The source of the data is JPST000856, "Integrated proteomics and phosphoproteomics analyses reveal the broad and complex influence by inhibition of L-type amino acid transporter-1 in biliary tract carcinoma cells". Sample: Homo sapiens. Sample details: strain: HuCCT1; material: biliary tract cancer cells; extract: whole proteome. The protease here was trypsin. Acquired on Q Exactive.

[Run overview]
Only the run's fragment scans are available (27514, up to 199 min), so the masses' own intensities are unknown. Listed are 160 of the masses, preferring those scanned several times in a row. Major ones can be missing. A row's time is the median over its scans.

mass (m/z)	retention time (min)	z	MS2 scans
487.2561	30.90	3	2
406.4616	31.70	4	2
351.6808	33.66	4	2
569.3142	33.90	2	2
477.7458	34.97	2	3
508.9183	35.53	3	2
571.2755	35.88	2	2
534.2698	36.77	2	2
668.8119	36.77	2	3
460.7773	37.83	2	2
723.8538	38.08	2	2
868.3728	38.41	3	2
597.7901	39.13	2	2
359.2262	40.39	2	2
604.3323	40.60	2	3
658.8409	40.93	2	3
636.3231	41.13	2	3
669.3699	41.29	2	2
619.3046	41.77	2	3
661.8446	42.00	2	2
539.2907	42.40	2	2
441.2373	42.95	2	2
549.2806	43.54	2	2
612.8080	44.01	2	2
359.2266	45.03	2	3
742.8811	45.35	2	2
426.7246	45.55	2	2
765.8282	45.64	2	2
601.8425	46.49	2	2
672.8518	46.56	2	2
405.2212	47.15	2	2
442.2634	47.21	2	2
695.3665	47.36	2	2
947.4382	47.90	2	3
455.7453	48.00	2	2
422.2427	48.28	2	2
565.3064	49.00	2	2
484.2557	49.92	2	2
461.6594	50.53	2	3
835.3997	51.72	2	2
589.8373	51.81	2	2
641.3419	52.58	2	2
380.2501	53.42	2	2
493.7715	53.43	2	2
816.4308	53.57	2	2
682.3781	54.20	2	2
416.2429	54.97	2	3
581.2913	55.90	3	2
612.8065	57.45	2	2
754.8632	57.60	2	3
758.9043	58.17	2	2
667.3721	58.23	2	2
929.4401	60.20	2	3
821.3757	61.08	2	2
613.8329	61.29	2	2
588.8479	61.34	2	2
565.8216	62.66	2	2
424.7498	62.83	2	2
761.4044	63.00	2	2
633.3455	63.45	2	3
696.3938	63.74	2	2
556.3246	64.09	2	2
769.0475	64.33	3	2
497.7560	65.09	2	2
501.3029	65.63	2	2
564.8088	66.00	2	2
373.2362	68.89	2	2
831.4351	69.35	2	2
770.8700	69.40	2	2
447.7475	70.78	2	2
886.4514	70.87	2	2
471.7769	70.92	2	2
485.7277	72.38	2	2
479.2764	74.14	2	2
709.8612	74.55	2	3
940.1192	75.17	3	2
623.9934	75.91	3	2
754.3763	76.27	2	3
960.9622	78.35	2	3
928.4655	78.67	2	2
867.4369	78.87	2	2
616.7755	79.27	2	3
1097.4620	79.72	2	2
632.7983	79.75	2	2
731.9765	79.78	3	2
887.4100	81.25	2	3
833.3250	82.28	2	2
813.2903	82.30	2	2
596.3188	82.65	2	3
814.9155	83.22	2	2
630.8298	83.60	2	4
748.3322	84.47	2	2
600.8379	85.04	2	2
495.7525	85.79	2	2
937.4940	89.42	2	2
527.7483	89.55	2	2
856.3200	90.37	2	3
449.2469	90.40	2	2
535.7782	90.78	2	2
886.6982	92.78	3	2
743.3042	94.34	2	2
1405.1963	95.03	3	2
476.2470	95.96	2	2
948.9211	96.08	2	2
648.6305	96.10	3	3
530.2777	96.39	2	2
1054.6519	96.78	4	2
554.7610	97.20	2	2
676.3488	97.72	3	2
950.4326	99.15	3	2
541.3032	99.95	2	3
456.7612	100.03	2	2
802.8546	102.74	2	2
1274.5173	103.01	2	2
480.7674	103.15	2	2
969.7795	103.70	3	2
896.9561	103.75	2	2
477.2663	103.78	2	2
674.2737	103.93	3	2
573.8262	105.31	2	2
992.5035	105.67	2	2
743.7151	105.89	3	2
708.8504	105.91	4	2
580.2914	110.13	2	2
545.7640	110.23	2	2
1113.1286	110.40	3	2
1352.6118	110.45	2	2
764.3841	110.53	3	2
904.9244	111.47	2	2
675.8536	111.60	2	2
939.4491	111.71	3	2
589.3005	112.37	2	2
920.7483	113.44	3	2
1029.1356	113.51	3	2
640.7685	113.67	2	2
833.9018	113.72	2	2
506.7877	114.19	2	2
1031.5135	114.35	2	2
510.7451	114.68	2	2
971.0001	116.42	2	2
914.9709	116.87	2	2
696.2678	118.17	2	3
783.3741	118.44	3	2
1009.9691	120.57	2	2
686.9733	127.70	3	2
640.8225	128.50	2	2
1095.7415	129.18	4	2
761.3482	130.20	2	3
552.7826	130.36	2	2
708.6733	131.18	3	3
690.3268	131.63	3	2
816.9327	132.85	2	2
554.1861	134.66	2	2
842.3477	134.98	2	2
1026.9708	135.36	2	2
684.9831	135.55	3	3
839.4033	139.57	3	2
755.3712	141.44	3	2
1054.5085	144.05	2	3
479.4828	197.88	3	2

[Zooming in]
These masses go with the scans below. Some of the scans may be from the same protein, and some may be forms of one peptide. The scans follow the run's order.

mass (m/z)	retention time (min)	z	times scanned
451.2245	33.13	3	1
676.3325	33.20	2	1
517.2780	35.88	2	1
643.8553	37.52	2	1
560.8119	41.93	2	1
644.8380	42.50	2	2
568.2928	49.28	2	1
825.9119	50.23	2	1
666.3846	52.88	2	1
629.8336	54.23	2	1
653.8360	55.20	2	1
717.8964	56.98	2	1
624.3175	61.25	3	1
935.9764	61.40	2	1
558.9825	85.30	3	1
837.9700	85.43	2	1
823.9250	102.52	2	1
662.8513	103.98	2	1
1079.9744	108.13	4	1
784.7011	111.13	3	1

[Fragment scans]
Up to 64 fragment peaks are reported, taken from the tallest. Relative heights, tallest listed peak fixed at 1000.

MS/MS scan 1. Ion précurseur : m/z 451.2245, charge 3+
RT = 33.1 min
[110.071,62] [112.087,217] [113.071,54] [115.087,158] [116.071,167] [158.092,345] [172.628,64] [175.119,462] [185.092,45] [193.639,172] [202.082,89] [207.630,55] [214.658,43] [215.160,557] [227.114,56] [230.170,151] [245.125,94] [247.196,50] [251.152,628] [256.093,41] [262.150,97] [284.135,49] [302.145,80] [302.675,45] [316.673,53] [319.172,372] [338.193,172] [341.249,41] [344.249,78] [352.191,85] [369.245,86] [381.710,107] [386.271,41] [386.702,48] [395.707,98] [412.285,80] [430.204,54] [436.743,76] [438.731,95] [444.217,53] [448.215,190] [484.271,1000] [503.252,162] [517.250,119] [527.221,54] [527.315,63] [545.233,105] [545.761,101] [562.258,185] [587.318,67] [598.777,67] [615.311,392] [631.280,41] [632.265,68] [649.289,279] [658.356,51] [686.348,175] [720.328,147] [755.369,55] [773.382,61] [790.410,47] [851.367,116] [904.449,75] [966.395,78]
Ion assignments:
112.087  imm R-NH3
158.092  y(1)-NH3
175.119  y(1)
193.639  b(1)^2
202.082  internal-SN
230.170  cleaved tag
245.125  y(2)-NH3
251.152  b(2)^2
262.150  y(2)
302.145  y(3)-NH3
316.673  b(3)^2
319.172  y(3)
352.191  b(4)^2
386.271  b(1)
386.702  b(5)-H2O^2
395.707  b(5)^2
430.204  y(4)-H2O
444.217  b(6)-NH3^2
448.215  y(4)
484.271  b(2)-NH3
517.250  b(7)^2
545.233  y(5)-NH3
545.761  b(8)^2
562.258  y(5)
615.311  b(3)-NH3
631.280  y(6)-H2O
632.265  y(6)-NH3
649.289  y(6)
686.348  b(4)-NH3
720.328  y(7)
773.382  b(5)-NH3
790.410  b(5)
851.367  y(8)
904.449  b(6)
966.395  y(9)
Sequence: [TMT6plex]-RDMASNEGSR, probability 99%
Source protein: RNA-binding protein 10 (RBM10, P98175)

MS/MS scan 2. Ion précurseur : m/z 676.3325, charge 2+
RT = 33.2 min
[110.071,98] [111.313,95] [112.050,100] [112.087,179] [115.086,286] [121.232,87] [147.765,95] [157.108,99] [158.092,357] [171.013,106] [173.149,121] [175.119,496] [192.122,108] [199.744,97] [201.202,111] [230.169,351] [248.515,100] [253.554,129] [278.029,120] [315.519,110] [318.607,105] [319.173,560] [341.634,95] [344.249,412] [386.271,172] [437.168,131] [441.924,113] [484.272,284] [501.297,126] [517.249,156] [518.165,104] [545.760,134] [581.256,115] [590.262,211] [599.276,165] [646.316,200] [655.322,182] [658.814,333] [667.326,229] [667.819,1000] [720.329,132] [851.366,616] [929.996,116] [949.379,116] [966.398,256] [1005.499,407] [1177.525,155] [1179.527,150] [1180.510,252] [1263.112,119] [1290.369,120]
Same neutral mass as scan 1, in a different charge state and at about the same time. Shared peaks include that scan's b(1), b(7)^2, b(8)^2, y(1), y(3), y(7), y(8) and y(9).
Ion assignments:
112.087  imm R-NH3
157.108  y(1)-H2O
158.092  y(1)-NH3
175.119  y(1)
230.169  cleaved tag
319.173  y(3)
386.271  b(1)
484.272  b(2)-NH3
501.297  b(2)
517.249  b(7)^2
545.760  b(8)^2
667.326  p-H2O^2
667.819  p-NH3^2
720.329  y(7)
851.366  y(8)
966.398  y(9)
Sequence: [TMT6plex]-RDMASNEGSR, probability 99%
Source protein: RNA-binding protein 10 (RBM10, P98175)

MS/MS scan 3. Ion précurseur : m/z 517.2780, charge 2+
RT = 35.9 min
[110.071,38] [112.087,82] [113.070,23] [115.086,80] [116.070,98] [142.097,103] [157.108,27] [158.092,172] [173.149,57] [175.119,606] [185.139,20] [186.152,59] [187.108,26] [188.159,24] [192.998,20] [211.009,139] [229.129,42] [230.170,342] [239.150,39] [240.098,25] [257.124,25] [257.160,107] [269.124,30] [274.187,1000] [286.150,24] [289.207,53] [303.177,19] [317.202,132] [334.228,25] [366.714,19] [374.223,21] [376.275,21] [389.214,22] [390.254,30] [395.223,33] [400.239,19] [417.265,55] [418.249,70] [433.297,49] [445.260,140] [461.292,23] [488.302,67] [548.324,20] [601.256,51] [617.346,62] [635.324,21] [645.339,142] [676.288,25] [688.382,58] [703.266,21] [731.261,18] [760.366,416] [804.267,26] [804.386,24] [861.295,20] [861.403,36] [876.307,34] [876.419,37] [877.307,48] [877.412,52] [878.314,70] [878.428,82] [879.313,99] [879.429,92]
Ion assignments:
112.087  imm R-NH3
157.108  y(1)-H2O
158.092  y(1)-NH3
175.119  y(1)
230.170  cleaved tag
257.160  y(2)-NH3
274.187  y(2)
289.207  a(1)
317.202  b(1)
389.214  y(3)
417.265  a(2)
445.260  b(2)
488.302  a(3)
617.346  a(4)
645.339  b(4)
760.366  b(5)
Sequence: [TMT6plex]-SQAEDVR, probability 95%
Source protein: Isocitrate dehydrogenase [NAD] subunit beta, mitochondrial (IDH3B, O43837)

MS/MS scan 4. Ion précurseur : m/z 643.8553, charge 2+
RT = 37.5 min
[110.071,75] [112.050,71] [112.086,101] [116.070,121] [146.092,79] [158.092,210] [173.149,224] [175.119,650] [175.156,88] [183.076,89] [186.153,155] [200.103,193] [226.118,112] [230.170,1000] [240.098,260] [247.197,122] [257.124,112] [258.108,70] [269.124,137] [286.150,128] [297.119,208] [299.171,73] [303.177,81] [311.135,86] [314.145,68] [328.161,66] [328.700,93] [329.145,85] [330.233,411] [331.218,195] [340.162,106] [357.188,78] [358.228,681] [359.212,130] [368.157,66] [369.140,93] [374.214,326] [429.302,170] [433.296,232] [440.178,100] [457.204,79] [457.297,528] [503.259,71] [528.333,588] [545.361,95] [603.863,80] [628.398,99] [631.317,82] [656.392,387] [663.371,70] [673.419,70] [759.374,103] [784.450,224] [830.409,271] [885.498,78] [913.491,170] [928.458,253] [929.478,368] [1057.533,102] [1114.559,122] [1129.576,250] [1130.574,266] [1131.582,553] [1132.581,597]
Ion assignments:
112.086  imm R-NH3
158.092  y(1)-NH3
175.119  y(1)
200.103  internal-AQ
230.170  cleaved tag
240.098  internal-QE-H2O
257.124  internal-QQ
258.108  internal-QE
286.150  y(2)-NH3
299.171  internal-VAQ
303.177  y(2)
311.135  internal-QEA-H2O
328.161  internal-AQQ
329.145  internal-QEA
330.233  a(1)
357.188  y(3)-NH3
358.228  b(1)
374.214  y(3)
429.302  a(2)
457.204  internal-AQQE
457.297  b(2)
503.259  y(4)
528.333  b(3)
628.398  a(4)
631.317  y(5)
656.392  b(4)
759.374  y(6)
784.450  b(5)
830.409  y(7)
885.498  a(6)
913.491  b(6)
929.478  y(8)
Sequence: [TMT6plex]-QVAQQEAQR, probability 99%
Source protein: Prohibitin-2 (PHB2, Q99623)

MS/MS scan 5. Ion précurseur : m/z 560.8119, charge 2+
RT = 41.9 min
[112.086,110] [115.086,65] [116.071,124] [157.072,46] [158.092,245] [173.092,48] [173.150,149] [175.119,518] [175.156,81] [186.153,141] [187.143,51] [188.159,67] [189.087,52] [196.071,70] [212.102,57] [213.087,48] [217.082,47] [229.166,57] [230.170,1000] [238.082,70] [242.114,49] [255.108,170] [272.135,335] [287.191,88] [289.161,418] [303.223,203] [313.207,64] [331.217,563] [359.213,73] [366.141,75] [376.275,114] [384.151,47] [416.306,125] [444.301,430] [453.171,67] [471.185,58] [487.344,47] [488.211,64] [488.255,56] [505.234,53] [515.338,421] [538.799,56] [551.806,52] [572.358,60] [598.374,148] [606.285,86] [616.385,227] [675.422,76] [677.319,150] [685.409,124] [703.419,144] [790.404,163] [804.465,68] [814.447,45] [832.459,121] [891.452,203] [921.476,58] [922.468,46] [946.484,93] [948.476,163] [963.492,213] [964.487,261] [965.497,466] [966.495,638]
Ion assignments:
112.086  imm R-NH3
158.092  y(1)-NH3
173.092  internal-AT
175.119  y(1)
189.087  internal-TS
217.082  internal-SQ[Deamidated]
230.170  cleaved tag
272.135  y(2)-NH3
289.161  y(2)
303.223  a(1)
331.217  b(1)
416.306  a(2)
444.301  b(2)
487.344  a(3)
488.211  y(4)-NH3
505.234  y(4)
515.338  b(3)
551.806  p-H2O^2
598.374  b(4)-H2O
606.285  y(5)
616.385  b(4)
675.422  a(5)
677.319  y(6)
685.409  b(5)-H2O
703.419  b(5)
790.404  y(7)
804.465  a(6)
814.447  b(6)-H2O
832.459  b(6)
Sequence: [TMT6plex]-TIATSQ[Deamidated]NR, probability 99%
Source protein: Prohibitin-2 (PHB2, Q99623)

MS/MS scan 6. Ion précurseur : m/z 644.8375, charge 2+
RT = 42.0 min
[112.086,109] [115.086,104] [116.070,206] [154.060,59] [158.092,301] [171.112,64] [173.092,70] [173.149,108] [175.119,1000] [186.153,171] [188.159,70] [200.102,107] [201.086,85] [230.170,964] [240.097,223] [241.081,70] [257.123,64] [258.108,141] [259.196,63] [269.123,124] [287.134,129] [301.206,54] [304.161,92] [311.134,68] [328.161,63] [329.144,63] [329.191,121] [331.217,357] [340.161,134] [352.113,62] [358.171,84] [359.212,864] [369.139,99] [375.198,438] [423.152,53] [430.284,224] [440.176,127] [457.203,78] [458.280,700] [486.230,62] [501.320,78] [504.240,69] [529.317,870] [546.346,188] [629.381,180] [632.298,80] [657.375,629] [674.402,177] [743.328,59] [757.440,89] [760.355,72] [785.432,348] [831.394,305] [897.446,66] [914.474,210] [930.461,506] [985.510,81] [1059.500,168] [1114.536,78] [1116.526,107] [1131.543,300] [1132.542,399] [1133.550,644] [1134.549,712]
Ion assignments:
112.086  imm R-NH3
158.092  y(1)-NH3
171.112  internal-VA
173.092  internal-EA-CO
175.119  y(1)
200.102  internal-AQ
201.086  internal-EA
230.170  cleaved tag
240.097  internal-QE-H2O
257.123  internal-QQ
258.108  internal-QE
287.134  y(2)-NH3
304.161  y(2)
311.134  internal-QEA-H2O
328.161  internal-AQQ
329.144  internal-QEA
331.217  a(1)
358.171  y(3)-NH3
359.212  b(1)
375.198  y(3)
430.284  a(2)
457.203  internal-AQQE
458.280  b(2)
486.230  y(4)-H2O
501.320  a(3)
504.240  y(4)
529.317  b(3)
629.381  a(4)
632.298  y(5)
657.375  b(4)
743.328  y(6)-NH3
757.440  a(5)
760.355  y(6)
785.432  b(5)
831.394  y(7)
897.446  b(6)-NH3
914.474  b(6)
930.461  y(8)
985.510  b(7)
Sequence: [TMT6plex]-Q[Deamidated]VAQQEAQ[Deamidated]R, probability 99%
Source protein: Prohibitin-2 (PHB2, Q99623)

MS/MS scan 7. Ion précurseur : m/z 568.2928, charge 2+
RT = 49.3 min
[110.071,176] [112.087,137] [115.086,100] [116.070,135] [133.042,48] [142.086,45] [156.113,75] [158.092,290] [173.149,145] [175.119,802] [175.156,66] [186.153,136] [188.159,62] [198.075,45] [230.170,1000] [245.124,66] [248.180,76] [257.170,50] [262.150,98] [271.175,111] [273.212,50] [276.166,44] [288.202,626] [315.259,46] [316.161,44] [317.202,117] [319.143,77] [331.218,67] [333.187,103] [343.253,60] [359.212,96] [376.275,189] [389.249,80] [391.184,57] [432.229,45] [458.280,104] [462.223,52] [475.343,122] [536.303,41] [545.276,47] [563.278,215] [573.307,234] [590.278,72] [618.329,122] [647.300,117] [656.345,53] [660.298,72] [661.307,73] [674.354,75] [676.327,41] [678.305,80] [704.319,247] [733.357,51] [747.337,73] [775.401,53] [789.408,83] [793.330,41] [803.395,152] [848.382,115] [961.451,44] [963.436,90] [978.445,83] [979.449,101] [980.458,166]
Ion assignments:
112.087  imm R-NH3
158.092  y(1)-NH3
175.119  y(1)
230.170  cleaved tag
245.124  y(2)-NH3
262.150  y(2)
315.259  a(1)
316.161  y(3)-NH3
333.187  y(3)
343.253  b(1)
458.280  b(2)
563.278  y(5)
573.307  b(3)
656.345  b(4)-H2O
660.298  y(6)-H2O
674.354  b(4)
678.305  y(6)
775.401  a(5)
793.330  y(7)
803.395  b(5)
Sequence: [TMT6plex]-LDDTQ[Deamidated]ASR, probability 99%
Source protein: THO complex subunit 1 (THOC1, Q96FV9)

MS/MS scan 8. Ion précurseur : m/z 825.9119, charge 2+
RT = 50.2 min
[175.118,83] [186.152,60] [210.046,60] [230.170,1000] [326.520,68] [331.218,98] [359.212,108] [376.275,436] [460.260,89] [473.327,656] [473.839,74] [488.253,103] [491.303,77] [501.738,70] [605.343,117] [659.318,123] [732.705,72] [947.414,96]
Ion assignments:
230.170  cleaved tag
331.218  a(1)
359.212  b(1)
376.275  y(1)
460.260  a(2)
488.253  b(2)
491.303  y(2)
605.343  y(3)
659.318  b(4)
947.414  b(6)
Sequence: [TMT6plex]-EEGNQC[Carbamidomethyl]VNDK[TMT6plex], probability 98%
Source protein: Sperm-associated antigen 1 (SPAG1, Q07617)

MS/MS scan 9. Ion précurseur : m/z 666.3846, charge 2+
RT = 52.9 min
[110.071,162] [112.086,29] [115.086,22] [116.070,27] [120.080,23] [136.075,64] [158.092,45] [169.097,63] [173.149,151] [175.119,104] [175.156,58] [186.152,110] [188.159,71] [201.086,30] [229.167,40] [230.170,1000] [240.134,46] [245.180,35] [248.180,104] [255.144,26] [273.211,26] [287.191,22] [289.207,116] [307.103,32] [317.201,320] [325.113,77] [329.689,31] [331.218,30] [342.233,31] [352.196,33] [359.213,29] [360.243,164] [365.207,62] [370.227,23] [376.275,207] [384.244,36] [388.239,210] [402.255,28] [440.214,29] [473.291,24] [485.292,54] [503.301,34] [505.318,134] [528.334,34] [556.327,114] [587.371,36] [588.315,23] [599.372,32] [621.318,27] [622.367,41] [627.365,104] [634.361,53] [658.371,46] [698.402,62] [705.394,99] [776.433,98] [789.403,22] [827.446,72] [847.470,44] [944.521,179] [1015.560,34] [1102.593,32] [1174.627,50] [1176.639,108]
Ion assignments:
230.170  cleaved tag
240.134  internal-APA
289.207  a(1)
317.201  b(1)
360.243  a(2)
370.227  b(2)-H2O
376.275  y(1)
388.239  b(2)
440.214  internal-PAAAE
485.292  b(3)
505.318  y(2)
528.334  a(4)
556.327  b(4)
599.372  a(5)
627.365  b(5)
634.361  y(3)
698.402  b(6)
705.394  y(4)
776.433  y(5)
827.446  b(7)
847.470  y(6)
944.521  y(7)
1015.560  y(8)
Sequence: [TMT6plex]-SAPAAAEEK[TMT6plex], probability 99%
Source protein: Large ribosomal subunit protein P2 (RPLP2, P05387)

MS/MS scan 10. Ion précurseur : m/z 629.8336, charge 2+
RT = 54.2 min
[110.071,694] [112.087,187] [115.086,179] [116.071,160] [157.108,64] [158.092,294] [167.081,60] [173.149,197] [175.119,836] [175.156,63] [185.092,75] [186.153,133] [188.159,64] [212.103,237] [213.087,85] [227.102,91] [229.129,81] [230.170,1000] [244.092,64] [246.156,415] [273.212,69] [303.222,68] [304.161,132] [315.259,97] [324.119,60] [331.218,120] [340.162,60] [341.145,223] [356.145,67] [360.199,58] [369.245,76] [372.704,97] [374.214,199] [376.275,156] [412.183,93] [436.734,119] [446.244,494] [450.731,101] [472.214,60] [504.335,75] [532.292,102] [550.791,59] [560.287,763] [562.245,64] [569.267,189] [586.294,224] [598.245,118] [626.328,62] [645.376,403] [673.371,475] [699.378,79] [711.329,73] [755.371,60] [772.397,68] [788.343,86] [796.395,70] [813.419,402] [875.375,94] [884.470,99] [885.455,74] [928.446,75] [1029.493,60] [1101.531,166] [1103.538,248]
Ion assignments:
112.087  imm R-NH3
157.108  y(1)-H2O
158.092  y(1)-NH3
175.119  y(1)
185.092  internal-PN[Deamidated]-CO
213.087  internal-PN[Deamidated]
229.129  y(2)-NH3
230.170  cleaved tag
244.092  internal-N[Deamidated]Q
246.156  y(2)
303.222  a(1)
331.218  b(1)
341.145  internal-PN[Deamidated]Q
374.214  y(3)
412.183  internal-PN[Deamidated]QA
446.244  b(2)
472.214  y(4)-NH3
532.292  a(3)
560.287  b(3)
569.267  y(5)-NH3
586.294  y(5)
645.376  a(4)
673.371  b(4)
699.378  y(6)
796.395  y(7)-NH3
813.419  y(7)
885.455  b(6)
928.446  y(8)
Sequence: [TMT6plex]-TDNLPN[Deamidated]QAR, probability 75% or [TMT6plex]-TDNLPNQ[Deamidated]AR, probability 25%
Too few site-determining ions to place the modification firmly.
Source protein: Polypyrimidine tract-binding protein 3 (PTBP3, O95758)

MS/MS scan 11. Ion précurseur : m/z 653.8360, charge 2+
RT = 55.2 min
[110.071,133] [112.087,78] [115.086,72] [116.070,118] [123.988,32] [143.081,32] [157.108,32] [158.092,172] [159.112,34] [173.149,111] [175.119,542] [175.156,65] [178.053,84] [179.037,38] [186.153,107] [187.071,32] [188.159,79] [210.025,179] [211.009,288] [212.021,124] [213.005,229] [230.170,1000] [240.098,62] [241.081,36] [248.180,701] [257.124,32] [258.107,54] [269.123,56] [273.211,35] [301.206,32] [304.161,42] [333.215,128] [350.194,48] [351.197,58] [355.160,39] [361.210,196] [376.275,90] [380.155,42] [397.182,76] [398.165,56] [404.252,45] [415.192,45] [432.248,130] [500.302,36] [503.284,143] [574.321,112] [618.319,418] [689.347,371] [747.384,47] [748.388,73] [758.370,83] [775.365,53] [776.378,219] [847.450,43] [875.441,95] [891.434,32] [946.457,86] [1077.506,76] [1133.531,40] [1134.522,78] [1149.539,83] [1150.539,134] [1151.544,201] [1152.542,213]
Ion assignments:
112.087  imm R-NH3
157.108  y(1)-H2O
158.092  y(1)-NH3
175.119  y(1)
230.170  cleaved tag
258.107  internal-AAD
304.161  y(2)
333.215  a(1)
361.210  b(1)
404.252  a(2)
415.192  y(3)-NH3
432.248  b(2)
503.284  b(3)
574.321  b(4)
618.319  y(5)
689.347  b(5)
748.388  a(6)
758.370  b(6)-H2O
776.378  b(6)
847.450  a(7)
875.441  b(7)
946.457  y(9)
Sequence: [TMT6plex]-MAAADSVQQ[Deamidated]R, probability 98%
Source protein: Serine/arginine repetitive matrix protein 1 (SRRM1, Q8IYB3)

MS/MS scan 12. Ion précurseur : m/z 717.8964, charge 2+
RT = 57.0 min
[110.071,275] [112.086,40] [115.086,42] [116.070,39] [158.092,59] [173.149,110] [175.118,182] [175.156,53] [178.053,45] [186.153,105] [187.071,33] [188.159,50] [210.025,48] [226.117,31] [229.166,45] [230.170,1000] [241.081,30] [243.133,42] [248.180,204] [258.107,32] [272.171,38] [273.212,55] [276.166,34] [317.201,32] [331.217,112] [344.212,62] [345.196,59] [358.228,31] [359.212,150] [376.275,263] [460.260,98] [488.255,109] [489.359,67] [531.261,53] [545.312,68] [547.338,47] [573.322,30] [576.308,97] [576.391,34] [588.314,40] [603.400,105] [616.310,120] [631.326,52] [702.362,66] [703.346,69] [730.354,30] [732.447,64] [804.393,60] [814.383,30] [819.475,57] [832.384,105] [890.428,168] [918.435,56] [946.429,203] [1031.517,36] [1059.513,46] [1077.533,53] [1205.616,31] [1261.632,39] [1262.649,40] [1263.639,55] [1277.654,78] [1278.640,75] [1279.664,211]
Ion assignments:
230.170  cleaved tag
331.217  a(1)
359.212  b(1)
376.275  y(1)
460.260  a(2)
488.255  b(2)
489.359  y(2)
588.314  a(3)
603.400  y(3)
616.310  b(3)
703.346  b(4)
732.447  y(4)
804.393  a(5)
814.383  b(5)-H2O
819.475  y(5)
832.384  b(5)
918.435  a(6)
946.429  b(6)
1031.517  a(7)
1059.513  b(7)
Sequence: [TMT6plex]-EEQSENLK[TMT6plex], probability 99%
Source protein: Protein odr-4 homolog (ODR4, Q5SWX8)

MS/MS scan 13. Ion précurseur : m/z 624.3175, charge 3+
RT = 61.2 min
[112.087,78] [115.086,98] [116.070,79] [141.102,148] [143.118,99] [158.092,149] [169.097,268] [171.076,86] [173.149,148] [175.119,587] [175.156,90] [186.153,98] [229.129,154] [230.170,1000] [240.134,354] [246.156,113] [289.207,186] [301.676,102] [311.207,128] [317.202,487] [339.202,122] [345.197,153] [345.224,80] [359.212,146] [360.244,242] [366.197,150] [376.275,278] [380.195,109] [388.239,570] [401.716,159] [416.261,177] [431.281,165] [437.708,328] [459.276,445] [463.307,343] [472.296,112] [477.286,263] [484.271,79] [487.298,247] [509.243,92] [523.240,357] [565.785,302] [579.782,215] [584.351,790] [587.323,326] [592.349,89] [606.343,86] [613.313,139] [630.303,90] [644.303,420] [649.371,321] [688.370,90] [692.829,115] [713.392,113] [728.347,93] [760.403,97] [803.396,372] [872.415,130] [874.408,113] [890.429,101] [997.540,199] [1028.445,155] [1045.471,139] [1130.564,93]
Ion assignments:
112.087  imm R-NH3
141.102  internal-PA-CO
158.092  y(1)-NH3
169.097  internal-PA
175.119  y(1)
229.129  y(2)-NH3
230.170  cleaved tag
240.134  internal-PAA
246.156  y(2)
317.202  a(1)
339.202  internal-PAAV
345.197  b(1)
345.224  y(3)
380.195  b(4)^2
416.261  y(4)
437.708  b(5)^2
484.271  b(2)-NH3
487.298  y(5)
523.240  b(8)^2
579.782  b(9)^2
584.351  y(6)
613.313  b(3)-NH3
644.303  b(10)^2
692.829  b(11)^2
713.392  y(7)
728.347  b(12)^2
874.408  b(5)
997.540  y(11)
1028.445  b(8)-NH3
1045.471  b(8)
Sequence: [TMT6plex]-DREEDGGGLEPAAVAR, probability 99%
Source protein: Ribosomal RNA processing protein 36 homolog (RRP36, Q96EU6)

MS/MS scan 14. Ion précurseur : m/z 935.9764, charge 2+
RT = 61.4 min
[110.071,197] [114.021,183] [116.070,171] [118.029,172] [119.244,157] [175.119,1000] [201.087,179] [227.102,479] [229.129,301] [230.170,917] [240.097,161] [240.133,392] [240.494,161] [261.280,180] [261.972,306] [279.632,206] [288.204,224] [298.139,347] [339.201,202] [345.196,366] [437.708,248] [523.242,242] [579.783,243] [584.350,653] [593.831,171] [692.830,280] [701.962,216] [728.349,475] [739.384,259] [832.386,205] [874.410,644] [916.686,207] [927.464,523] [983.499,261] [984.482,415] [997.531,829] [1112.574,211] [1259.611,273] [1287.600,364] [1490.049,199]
The same neutral mass as scan 13, at another charge and at about the same time. The peaks in common include scan 13's b(1), b(5), b(8)^2, b(9)^2, b(11)^2, b(12)^2, y(1) and y(6).
Ion assignments:
175.119  y(1)
227.102  internal-EP
229.129  y(2)-NH3
230.170  cleaved tag
240.133  internal-PAA
298.139  internal-EPA
339.201  internal-PAAV
345.196  b(1)
523.242  b(8)^2
579.783  b(9)^2
584.350  y(6)
692.830  b(11)^2
728.349  b(12)^2
874.410  b(5)
927.464  p-NH3^2
1112.574  y(12)
1259.611  a(10)
1287.600  b(10)
Sequence: [TMT6plex]-DREEDGGGLEPAAVAR, probability 99%
Source protein: Ribosomal RNA processing protein 36 homolog (RRP36, Q96EU6)

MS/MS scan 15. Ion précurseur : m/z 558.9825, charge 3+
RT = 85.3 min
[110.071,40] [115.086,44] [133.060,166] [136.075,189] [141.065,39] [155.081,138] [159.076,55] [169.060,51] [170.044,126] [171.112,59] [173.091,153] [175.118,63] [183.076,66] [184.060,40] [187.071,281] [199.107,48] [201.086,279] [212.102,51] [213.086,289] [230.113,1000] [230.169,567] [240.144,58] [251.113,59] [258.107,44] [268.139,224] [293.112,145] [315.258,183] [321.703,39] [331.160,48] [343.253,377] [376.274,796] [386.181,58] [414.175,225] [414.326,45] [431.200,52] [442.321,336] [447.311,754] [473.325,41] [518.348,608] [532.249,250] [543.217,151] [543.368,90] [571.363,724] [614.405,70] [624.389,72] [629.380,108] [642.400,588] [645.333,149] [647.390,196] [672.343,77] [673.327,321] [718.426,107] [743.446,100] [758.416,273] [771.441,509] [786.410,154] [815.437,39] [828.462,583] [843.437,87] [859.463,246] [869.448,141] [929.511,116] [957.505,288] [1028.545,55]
Ion assignments:
159.076  internal-EG-CO
169.060  internal-EG-H2O
173.091  internal-Q[Deamidated]A-CO
187.071  internal-EG
201.086  internal-Q[Deamidated]A
230.169  cleaved tag
258.107  internal-AEG
315.258  a(1)
343.253  b(1)
376.274  y(1)
414.326  a(2)
442.321  b(2)
447.311  y(2)
518.348  y(3)
543.368  a(3)
571.363  b(3)
614.405  a(4)
624.389  b(4)-H2O
629.380  y(4)-H2O
642.400  b(4)
647.390  y(4)
718.426  y(5)
743.446  a(5)
771.441  b(5)
828.462  b(6)
929.511  a(7)
957.505  b(7)
1028.545  b(8)
Sequence: [TMT6plex]-IVQ[Deamidated]AEGEAEAAK[TMT6plex], probability 99%
Source protein: Prohibitin-2 (PHB2, Q99623)

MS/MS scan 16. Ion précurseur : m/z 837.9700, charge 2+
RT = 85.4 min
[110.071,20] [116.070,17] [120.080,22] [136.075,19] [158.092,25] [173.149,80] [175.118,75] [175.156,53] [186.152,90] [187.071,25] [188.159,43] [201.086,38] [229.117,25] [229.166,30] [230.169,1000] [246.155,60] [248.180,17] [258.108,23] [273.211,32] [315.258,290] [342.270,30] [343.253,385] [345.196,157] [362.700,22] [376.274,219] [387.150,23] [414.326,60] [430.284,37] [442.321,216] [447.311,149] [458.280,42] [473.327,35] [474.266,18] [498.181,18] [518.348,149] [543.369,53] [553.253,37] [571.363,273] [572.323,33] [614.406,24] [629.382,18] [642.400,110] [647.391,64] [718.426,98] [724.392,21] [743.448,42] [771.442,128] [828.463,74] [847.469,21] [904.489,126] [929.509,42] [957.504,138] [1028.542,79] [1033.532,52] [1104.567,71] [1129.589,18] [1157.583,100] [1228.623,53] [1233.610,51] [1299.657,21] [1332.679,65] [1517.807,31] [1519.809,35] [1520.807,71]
Same neutral mass as scan 15, at another charge and at about the same time. The peaks in common include that scan's b(6), b(7), b(8), y(1), y(2), y(3), y(4) and y(5).
Ion assignments:
187.071  internal-EG
201.086  internal-Q[Deamidated]A
229.117  internal-VQ[Deamidated]
230.169  cleaved tag
258.108  internal-AEG
315.258  a(1)
343.253  b(1)
376.274  y(1)
387.150  internal-Q[Deamidated]AEG
414.326  a(2)
430.284  y(2)-NH3
442.321  b(2)
447.311  y(2)
518.348  y(3)
543.369  a(3)
571.363  b(3)
614.406  a(4)
629.382  y(4)-H2O
642.400  b(4)
647.391  y(4)
718.426  y(5)
743.448  a(5)
771.442  b(5)
828.463  b(6)
847.469  y(6)
904.489  y(7)
929.509  a(7)
957.504  b(7)
1028.542  b(8)
1033.532  y(8)
1104.567  y(9)
1129.589  a(9)
1157.583  b(9)
1228.623  b(10)
1233.610  y(10)
1299.657  b(11)
1332.679  y(11)
Sequence: [TMT6plex]-IVQ[Deamidated]AEGEAEAAK[TMT6plex], probability 99%
Source protein: Prohibitin-2 (PHB2, Q99623)

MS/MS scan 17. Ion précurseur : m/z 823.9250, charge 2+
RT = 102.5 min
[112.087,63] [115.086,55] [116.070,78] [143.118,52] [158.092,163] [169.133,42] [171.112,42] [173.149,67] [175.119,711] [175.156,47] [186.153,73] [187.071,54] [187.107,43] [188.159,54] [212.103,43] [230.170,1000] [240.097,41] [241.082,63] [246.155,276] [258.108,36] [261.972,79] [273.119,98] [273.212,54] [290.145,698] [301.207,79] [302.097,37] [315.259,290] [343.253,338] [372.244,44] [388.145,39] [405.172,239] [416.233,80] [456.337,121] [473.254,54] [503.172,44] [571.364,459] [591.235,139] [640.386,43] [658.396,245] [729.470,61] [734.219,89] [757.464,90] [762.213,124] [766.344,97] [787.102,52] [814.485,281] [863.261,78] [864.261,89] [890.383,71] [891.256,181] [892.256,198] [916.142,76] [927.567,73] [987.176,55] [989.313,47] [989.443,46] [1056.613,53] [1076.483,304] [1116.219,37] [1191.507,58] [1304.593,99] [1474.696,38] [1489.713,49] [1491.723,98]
Ion assignments:
112.087  imm R-NH3
143.118  internal-GI-CO
158.092  y(1)-NH3
171.112  internal-GI
175.119  y(1)
187.071  internal-AD
187.107  internal-SV
230.170  cleaved tag
273.119  y(2)-NH3
290.145  y(2)
302.097  internal-ADD
315.259  a(1)
343.253  b(1)
388.145  y(3)-NH3
405.172  y(3)
456.337  b(2)
503.172  y(4)-NH3
571.364  b(3)
591.235  y(5)
640.386  b(4)-H2O
658.396  b(4)
729.470  a(5)
757.464  b(5)
814.485  b(6)
890.383  y(8)
927.567  b(7)
989.443  y(9)
1056.613  b(8)
1076.483  y(10)
1191.507  y(11)
1304.593  y(12)
Sequence: [TMT6plex]-ILDSVGIEADDDR, probability 99%
Source protein: Large ribosomal subunit protein P2 (RPLP2, P05387)

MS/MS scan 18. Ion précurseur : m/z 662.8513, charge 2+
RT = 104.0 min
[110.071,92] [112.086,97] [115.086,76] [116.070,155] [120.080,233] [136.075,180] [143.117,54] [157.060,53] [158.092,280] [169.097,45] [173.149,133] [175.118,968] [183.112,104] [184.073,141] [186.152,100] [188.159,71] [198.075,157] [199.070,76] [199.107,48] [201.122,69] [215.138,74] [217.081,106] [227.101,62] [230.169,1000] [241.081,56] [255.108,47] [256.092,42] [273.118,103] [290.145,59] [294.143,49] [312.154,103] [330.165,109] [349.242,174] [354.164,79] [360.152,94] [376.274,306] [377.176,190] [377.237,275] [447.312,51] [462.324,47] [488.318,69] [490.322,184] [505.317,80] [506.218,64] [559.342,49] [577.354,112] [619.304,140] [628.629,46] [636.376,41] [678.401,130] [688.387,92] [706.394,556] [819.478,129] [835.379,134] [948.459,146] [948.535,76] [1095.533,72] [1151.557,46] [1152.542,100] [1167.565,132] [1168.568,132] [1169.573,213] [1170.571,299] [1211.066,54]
Ion assignments:
112.086  imm R-NH3
120.080  imm F
158.092  y(1)-NH3
175.118  y(1)
183.112  internal-LS-H2O
199.070  internal-SQ[Deamidated]-H2O
201.122  internal-LS
217.081  internal-SQ[Deamidated]
230.169  cleaved tag
273.118  y(2)-NH3
290.145  y(2)
312.154  internal-LSQ[Deamidated]-H2O
330.165  internal-LSQ[Deamidated]
349.242  a(1)
360.152  y(3)-NH3
377.176  y(3)
377.237  b(1)
462.324  a(2)
490.322  b(2)
506.218  y(4)
559.342  b(3)-H2O
577.354  b(3)
619.304  y(5)
678.401  a(4)
688.387  b(4)-H2O
706.394  b(4)
819.478  b(5)
835.379  y(7)
948.459  y(8)
Sequence: [TMT6plex]-FLSQ[Deamidated]IESDR, probability 99%
Source protein: Hexokinase-1 (HK1, P19367) (or a close relative)

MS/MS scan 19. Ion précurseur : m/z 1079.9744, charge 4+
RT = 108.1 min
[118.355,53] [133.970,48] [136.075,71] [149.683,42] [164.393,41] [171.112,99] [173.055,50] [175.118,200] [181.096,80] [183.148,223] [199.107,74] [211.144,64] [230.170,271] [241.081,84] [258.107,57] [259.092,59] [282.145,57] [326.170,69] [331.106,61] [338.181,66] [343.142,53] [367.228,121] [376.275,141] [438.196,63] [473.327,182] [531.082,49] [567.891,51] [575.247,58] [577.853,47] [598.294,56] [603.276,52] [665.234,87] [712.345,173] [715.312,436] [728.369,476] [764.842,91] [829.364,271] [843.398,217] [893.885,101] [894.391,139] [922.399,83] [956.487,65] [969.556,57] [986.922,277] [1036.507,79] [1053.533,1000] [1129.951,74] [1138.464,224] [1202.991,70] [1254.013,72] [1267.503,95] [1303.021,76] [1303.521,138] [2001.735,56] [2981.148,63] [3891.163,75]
Ion assignments:
136.075  imm Y
171.112  internal-PT-CO
173.055  internal-GD
175.118  y(1)
181.096  internal-PT-H2O
183.148  internal-IP-CO
199.107  internal-PT
211.144  internal-IP
230.170  cleaved tag
241.081  internal-EE-H2O
259.092  internal-EE
326.170  internal-PID
338.181  y(2)
367.228  b(1)
603.276  internal-PIDYN
712.345  b(4)
715.312  b(10)^2
728.369  y(5)
764.842  b(11)^2
829.364  b(12)^2
843.398  y(6)
893.885  b(13)^2
894.391  b(13)^2 13C
922.399  b(14)^2
956.487  y(7)
986.922  b(15)^2
1036.507  y(8)-NH3
1053.533  y(8)
1129.951  b(18)-NH3^2
1138.464  b(18)^2
1202.991  b(19)^2
1267.503  b(20)^2
1303.021  b(21)^2
1303.521  b(21)^2 13C
Sequence: [TMT6plex]-HTEDREEGMDVEEGEMGDEEAPTTC[Carbamidomethyl]SIPIDYNLYR, probability 99%
Source protein: THO complex subunit 1 (THOC1, Q96FV9)

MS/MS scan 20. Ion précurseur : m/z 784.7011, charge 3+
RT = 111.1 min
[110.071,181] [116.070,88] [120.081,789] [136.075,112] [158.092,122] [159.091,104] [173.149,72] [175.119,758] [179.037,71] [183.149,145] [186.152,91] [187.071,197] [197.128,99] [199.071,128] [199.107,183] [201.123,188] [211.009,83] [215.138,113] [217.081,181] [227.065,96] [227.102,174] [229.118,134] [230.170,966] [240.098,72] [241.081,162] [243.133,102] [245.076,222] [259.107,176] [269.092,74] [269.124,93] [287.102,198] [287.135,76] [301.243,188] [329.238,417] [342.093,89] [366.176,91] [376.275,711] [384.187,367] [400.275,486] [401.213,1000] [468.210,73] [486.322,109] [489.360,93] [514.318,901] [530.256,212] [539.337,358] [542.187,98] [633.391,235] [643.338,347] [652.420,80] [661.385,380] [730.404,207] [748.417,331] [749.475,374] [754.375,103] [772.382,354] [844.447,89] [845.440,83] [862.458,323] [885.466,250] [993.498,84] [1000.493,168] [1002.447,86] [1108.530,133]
Ion assignments:
120.081  imm F
158.092  y(1)-NH3
175.119  y(1)
199.107  internal-EP-CO
201.123  internal-DI-CO
215.138  internal-IE-CO
217.081  internal-DE-CO
227.065  internal-DE-H2O
227.102  internal-EP
229.118  internal-DI
230.170  cleaved tag
243.133  internal-IE
245.076  internal-DE
287.135  y(2)-NH3
301.243  a(1)
329.238  b(1)
384.187  y(3)-NH3
400.275  b(2)
401.213  y(3)
486.322  a(3)
514.318  b(3)
530.256  y(4)
633.391  a(4)
643.338  y(5)
661.385  b(4)
730.404  b(5)-H2O
748.417  b(5)
754.375  y(6)-H2O
772.382  y(6)
844.447  b(6)-H2O
845.440  b(6)-NH3
862.458  b(6)
885.466  y(7)
993.498  b(7)
1000.493  y(8)
1108.530  b(8)
Sequence: [TMT6plex]-VANFSNMDEDDIELEPER, probability 99%
Source protein: Chromodomain-helicase-DNA-binding protein 1 (CHD1, O14646)

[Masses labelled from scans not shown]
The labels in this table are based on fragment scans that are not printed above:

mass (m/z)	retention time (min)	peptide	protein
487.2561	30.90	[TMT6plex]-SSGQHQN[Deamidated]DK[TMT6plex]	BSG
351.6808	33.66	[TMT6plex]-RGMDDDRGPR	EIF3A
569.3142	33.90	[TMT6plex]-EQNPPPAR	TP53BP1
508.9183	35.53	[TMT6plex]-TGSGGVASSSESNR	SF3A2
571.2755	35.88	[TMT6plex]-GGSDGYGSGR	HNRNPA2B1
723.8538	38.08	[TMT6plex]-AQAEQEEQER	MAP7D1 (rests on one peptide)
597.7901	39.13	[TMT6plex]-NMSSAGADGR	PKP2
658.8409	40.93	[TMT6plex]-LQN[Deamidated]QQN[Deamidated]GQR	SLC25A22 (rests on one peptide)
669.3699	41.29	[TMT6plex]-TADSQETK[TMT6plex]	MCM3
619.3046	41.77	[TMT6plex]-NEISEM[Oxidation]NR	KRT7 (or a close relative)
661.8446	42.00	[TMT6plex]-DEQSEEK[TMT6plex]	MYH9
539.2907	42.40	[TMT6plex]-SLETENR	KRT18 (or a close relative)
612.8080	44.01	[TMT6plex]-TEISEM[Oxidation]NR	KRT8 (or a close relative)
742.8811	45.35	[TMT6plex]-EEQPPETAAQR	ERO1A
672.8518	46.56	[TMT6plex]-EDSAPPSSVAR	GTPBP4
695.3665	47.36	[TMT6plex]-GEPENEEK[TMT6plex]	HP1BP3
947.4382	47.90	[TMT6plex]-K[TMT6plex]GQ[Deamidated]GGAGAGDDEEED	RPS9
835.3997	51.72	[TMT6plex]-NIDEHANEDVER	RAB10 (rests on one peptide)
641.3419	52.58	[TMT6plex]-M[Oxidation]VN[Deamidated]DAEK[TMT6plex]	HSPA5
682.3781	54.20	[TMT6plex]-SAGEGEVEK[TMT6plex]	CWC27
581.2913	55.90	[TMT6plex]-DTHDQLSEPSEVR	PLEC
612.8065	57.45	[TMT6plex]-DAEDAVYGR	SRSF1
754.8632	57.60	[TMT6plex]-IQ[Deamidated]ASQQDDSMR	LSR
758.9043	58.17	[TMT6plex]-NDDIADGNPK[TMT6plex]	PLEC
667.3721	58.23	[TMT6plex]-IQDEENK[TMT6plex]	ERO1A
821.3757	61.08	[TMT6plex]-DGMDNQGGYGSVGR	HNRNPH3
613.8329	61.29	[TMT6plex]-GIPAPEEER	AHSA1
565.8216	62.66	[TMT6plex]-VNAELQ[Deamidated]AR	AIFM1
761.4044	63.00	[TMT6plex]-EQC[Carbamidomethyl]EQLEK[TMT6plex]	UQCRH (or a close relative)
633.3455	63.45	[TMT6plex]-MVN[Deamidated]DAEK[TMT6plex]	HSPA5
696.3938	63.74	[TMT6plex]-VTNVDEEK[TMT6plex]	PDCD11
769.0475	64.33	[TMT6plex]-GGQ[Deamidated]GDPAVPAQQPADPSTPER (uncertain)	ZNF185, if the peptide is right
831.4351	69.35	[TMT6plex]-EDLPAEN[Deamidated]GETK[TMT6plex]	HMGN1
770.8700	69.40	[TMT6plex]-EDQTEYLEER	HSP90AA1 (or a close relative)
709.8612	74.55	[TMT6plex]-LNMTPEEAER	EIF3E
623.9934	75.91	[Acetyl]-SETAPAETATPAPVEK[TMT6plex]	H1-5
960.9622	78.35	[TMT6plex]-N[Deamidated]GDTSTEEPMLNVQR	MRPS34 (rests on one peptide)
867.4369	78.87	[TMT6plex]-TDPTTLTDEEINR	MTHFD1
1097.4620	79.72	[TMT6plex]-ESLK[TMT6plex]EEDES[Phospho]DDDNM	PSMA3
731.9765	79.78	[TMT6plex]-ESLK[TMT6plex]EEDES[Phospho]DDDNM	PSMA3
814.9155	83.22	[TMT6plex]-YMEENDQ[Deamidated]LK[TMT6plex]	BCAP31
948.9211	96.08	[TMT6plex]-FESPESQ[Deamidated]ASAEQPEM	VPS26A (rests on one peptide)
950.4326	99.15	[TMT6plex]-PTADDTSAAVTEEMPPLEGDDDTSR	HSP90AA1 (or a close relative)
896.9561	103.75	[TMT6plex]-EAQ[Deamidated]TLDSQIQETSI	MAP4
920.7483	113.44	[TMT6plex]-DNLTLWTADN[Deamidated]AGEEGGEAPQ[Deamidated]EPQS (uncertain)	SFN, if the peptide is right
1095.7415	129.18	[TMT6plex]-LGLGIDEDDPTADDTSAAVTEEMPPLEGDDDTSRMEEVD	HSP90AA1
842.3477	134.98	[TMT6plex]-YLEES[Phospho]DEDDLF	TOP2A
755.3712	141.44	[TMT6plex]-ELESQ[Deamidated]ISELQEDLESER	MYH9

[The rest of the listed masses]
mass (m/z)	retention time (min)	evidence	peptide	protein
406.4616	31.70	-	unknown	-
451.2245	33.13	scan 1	[TMT6plex]-RDMASNEGSR	RBM10
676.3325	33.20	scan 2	[TMT6plex]-RDMASNEGSR	RBM10
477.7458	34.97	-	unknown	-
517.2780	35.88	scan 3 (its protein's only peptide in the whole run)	[TMT6plex]-SQAEDVR	IDH3B (rests on one peptide)
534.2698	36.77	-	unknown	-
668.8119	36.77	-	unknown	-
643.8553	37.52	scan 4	[TMT6plex]-QVAQQEAQR	PHB2
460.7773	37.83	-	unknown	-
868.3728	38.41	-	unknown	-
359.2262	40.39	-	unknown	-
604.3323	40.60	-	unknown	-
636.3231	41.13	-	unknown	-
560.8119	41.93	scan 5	[TMT6plex]-TIATSQ[Deamidated]NR	PHB2
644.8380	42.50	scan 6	[TMT6plex]-Q[Deamidated]VAQQEAQ[Deamidated]R	PHB2
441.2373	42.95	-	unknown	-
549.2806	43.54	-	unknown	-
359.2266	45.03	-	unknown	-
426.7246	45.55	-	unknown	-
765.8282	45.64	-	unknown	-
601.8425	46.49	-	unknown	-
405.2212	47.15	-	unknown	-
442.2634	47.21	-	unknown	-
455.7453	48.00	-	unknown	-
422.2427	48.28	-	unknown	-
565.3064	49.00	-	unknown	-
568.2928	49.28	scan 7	[TMT6plex]-LDDTQ[Deamidated]ASR	THOC1
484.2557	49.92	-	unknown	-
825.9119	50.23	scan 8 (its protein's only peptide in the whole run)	[TMT6plex]-EEGNQC[Carbamidomethyl]VNDK[TMT6plex]	SPAG1 (rests on one peptide)
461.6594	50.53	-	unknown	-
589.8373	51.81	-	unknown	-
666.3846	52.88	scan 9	[TMT6plex]-SAPAAAEEK[TMT6plex]	RPLP2
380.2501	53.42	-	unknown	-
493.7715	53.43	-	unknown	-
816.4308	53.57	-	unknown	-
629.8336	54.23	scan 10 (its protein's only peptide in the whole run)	[TMT6plex]-TDNLPN[Deamidated]QAR (site uncertain)	PTBP3 (rests on one peptide)
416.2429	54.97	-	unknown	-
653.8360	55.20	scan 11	[TMT6plex]-MAAADSVQQ[Deamidated]R	SRRM1
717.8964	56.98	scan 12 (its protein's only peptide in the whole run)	[TMT6plex]-EEQSENLK[TMT6plex]	ODR4 (rests on one peptide)
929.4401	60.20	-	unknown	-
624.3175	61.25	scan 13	[TMT6plex]-DREEDGGGLEPAAVAR	RRP36
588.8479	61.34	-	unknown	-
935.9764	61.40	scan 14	[TMT6plex]-DREEDGGGLEPAAVAR	RRP36
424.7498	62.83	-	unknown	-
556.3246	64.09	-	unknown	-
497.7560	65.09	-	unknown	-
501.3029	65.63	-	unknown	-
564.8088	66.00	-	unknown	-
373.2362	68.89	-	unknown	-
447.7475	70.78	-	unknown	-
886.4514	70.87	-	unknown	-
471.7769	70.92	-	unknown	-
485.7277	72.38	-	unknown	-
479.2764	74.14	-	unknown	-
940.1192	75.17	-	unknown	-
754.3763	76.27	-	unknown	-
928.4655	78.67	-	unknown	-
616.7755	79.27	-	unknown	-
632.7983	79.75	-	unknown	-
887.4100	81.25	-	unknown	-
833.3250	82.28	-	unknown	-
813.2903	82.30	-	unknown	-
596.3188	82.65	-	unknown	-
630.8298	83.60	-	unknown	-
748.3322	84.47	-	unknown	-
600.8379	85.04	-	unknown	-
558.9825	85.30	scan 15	[TMT6plex]-IVQ[Deamidated]AEGEAEAAK[TMT6plex]	PHB2
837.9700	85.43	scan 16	[TMT6plex]-IVQ[Deamidated]AEGEAEAAK[TMT6plex]	PHB2
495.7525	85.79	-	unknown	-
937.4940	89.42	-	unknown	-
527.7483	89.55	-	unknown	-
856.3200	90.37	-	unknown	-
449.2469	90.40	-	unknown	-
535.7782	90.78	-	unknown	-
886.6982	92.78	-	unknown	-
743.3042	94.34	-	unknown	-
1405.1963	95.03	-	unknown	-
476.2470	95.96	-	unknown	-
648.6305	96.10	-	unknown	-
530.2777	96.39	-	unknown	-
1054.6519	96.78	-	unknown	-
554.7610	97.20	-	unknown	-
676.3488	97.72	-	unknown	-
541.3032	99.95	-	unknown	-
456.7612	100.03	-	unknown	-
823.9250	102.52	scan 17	[TMT6plex]-ILDSVGIEADDDR	RPLP2
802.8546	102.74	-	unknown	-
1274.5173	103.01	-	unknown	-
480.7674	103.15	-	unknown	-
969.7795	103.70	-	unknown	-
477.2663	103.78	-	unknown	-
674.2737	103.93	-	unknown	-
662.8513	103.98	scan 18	[TMT6plex]-FLSQ[Deamidated]IESDR	HK1 (or a close relative)
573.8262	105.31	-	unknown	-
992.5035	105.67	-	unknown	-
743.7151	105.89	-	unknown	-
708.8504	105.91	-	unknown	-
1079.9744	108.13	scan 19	[TMT6plex]-HTEDREEGMDVEEGEMGDEEAPTTC[Carbamidomethyl]SIPIDYNLYR	THOC1
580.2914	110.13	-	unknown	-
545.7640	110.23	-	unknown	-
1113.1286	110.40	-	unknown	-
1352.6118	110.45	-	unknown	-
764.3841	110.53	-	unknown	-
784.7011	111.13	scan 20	[TMT6plex]-VANFSNMDEDDIELEPER	CHD1
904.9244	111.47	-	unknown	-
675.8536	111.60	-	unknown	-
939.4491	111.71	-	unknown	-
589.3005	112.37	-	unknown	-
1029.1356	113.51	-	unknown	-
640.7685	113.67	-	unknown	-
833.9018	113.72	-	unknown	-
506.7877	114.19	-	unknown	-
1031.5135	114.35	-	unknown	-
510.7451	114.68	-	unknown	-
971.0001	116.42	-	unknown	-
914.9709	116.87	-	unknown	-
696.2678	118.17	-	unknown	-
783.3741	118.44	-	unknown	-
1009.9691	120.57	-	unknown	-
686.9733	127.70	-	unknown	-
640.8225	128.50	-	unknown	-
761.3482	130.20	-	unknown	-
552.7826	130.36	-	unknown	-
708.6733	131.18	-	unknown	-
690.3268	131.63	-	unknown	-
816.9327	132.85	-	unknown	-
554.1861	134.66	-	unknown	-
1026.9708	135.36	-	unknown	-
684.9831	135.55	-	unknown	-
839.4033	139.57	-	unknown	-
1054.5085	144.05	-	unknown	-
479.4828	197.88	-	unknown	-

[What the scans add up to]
- Scans 4, 5, 6, 15 and 16: 3 peptides of Prohibitin-2 (PHB2, Q99623). These scans cover residues 201-209, 225-236 and 263-270 of its 299 residues.
- Scans 7 and 19: 2 peptides of THO complex subunit 1 (THOC1, Q96FV9). These scans cover residues 202-236 and 276-283 of its 657 residues.
- Scans 9 and 17: 2 peptides of Large ribosomal subunit protein P2 (RPLP2, P05387). These scans cover residues 26-38 and 86-94 of its 115 residues.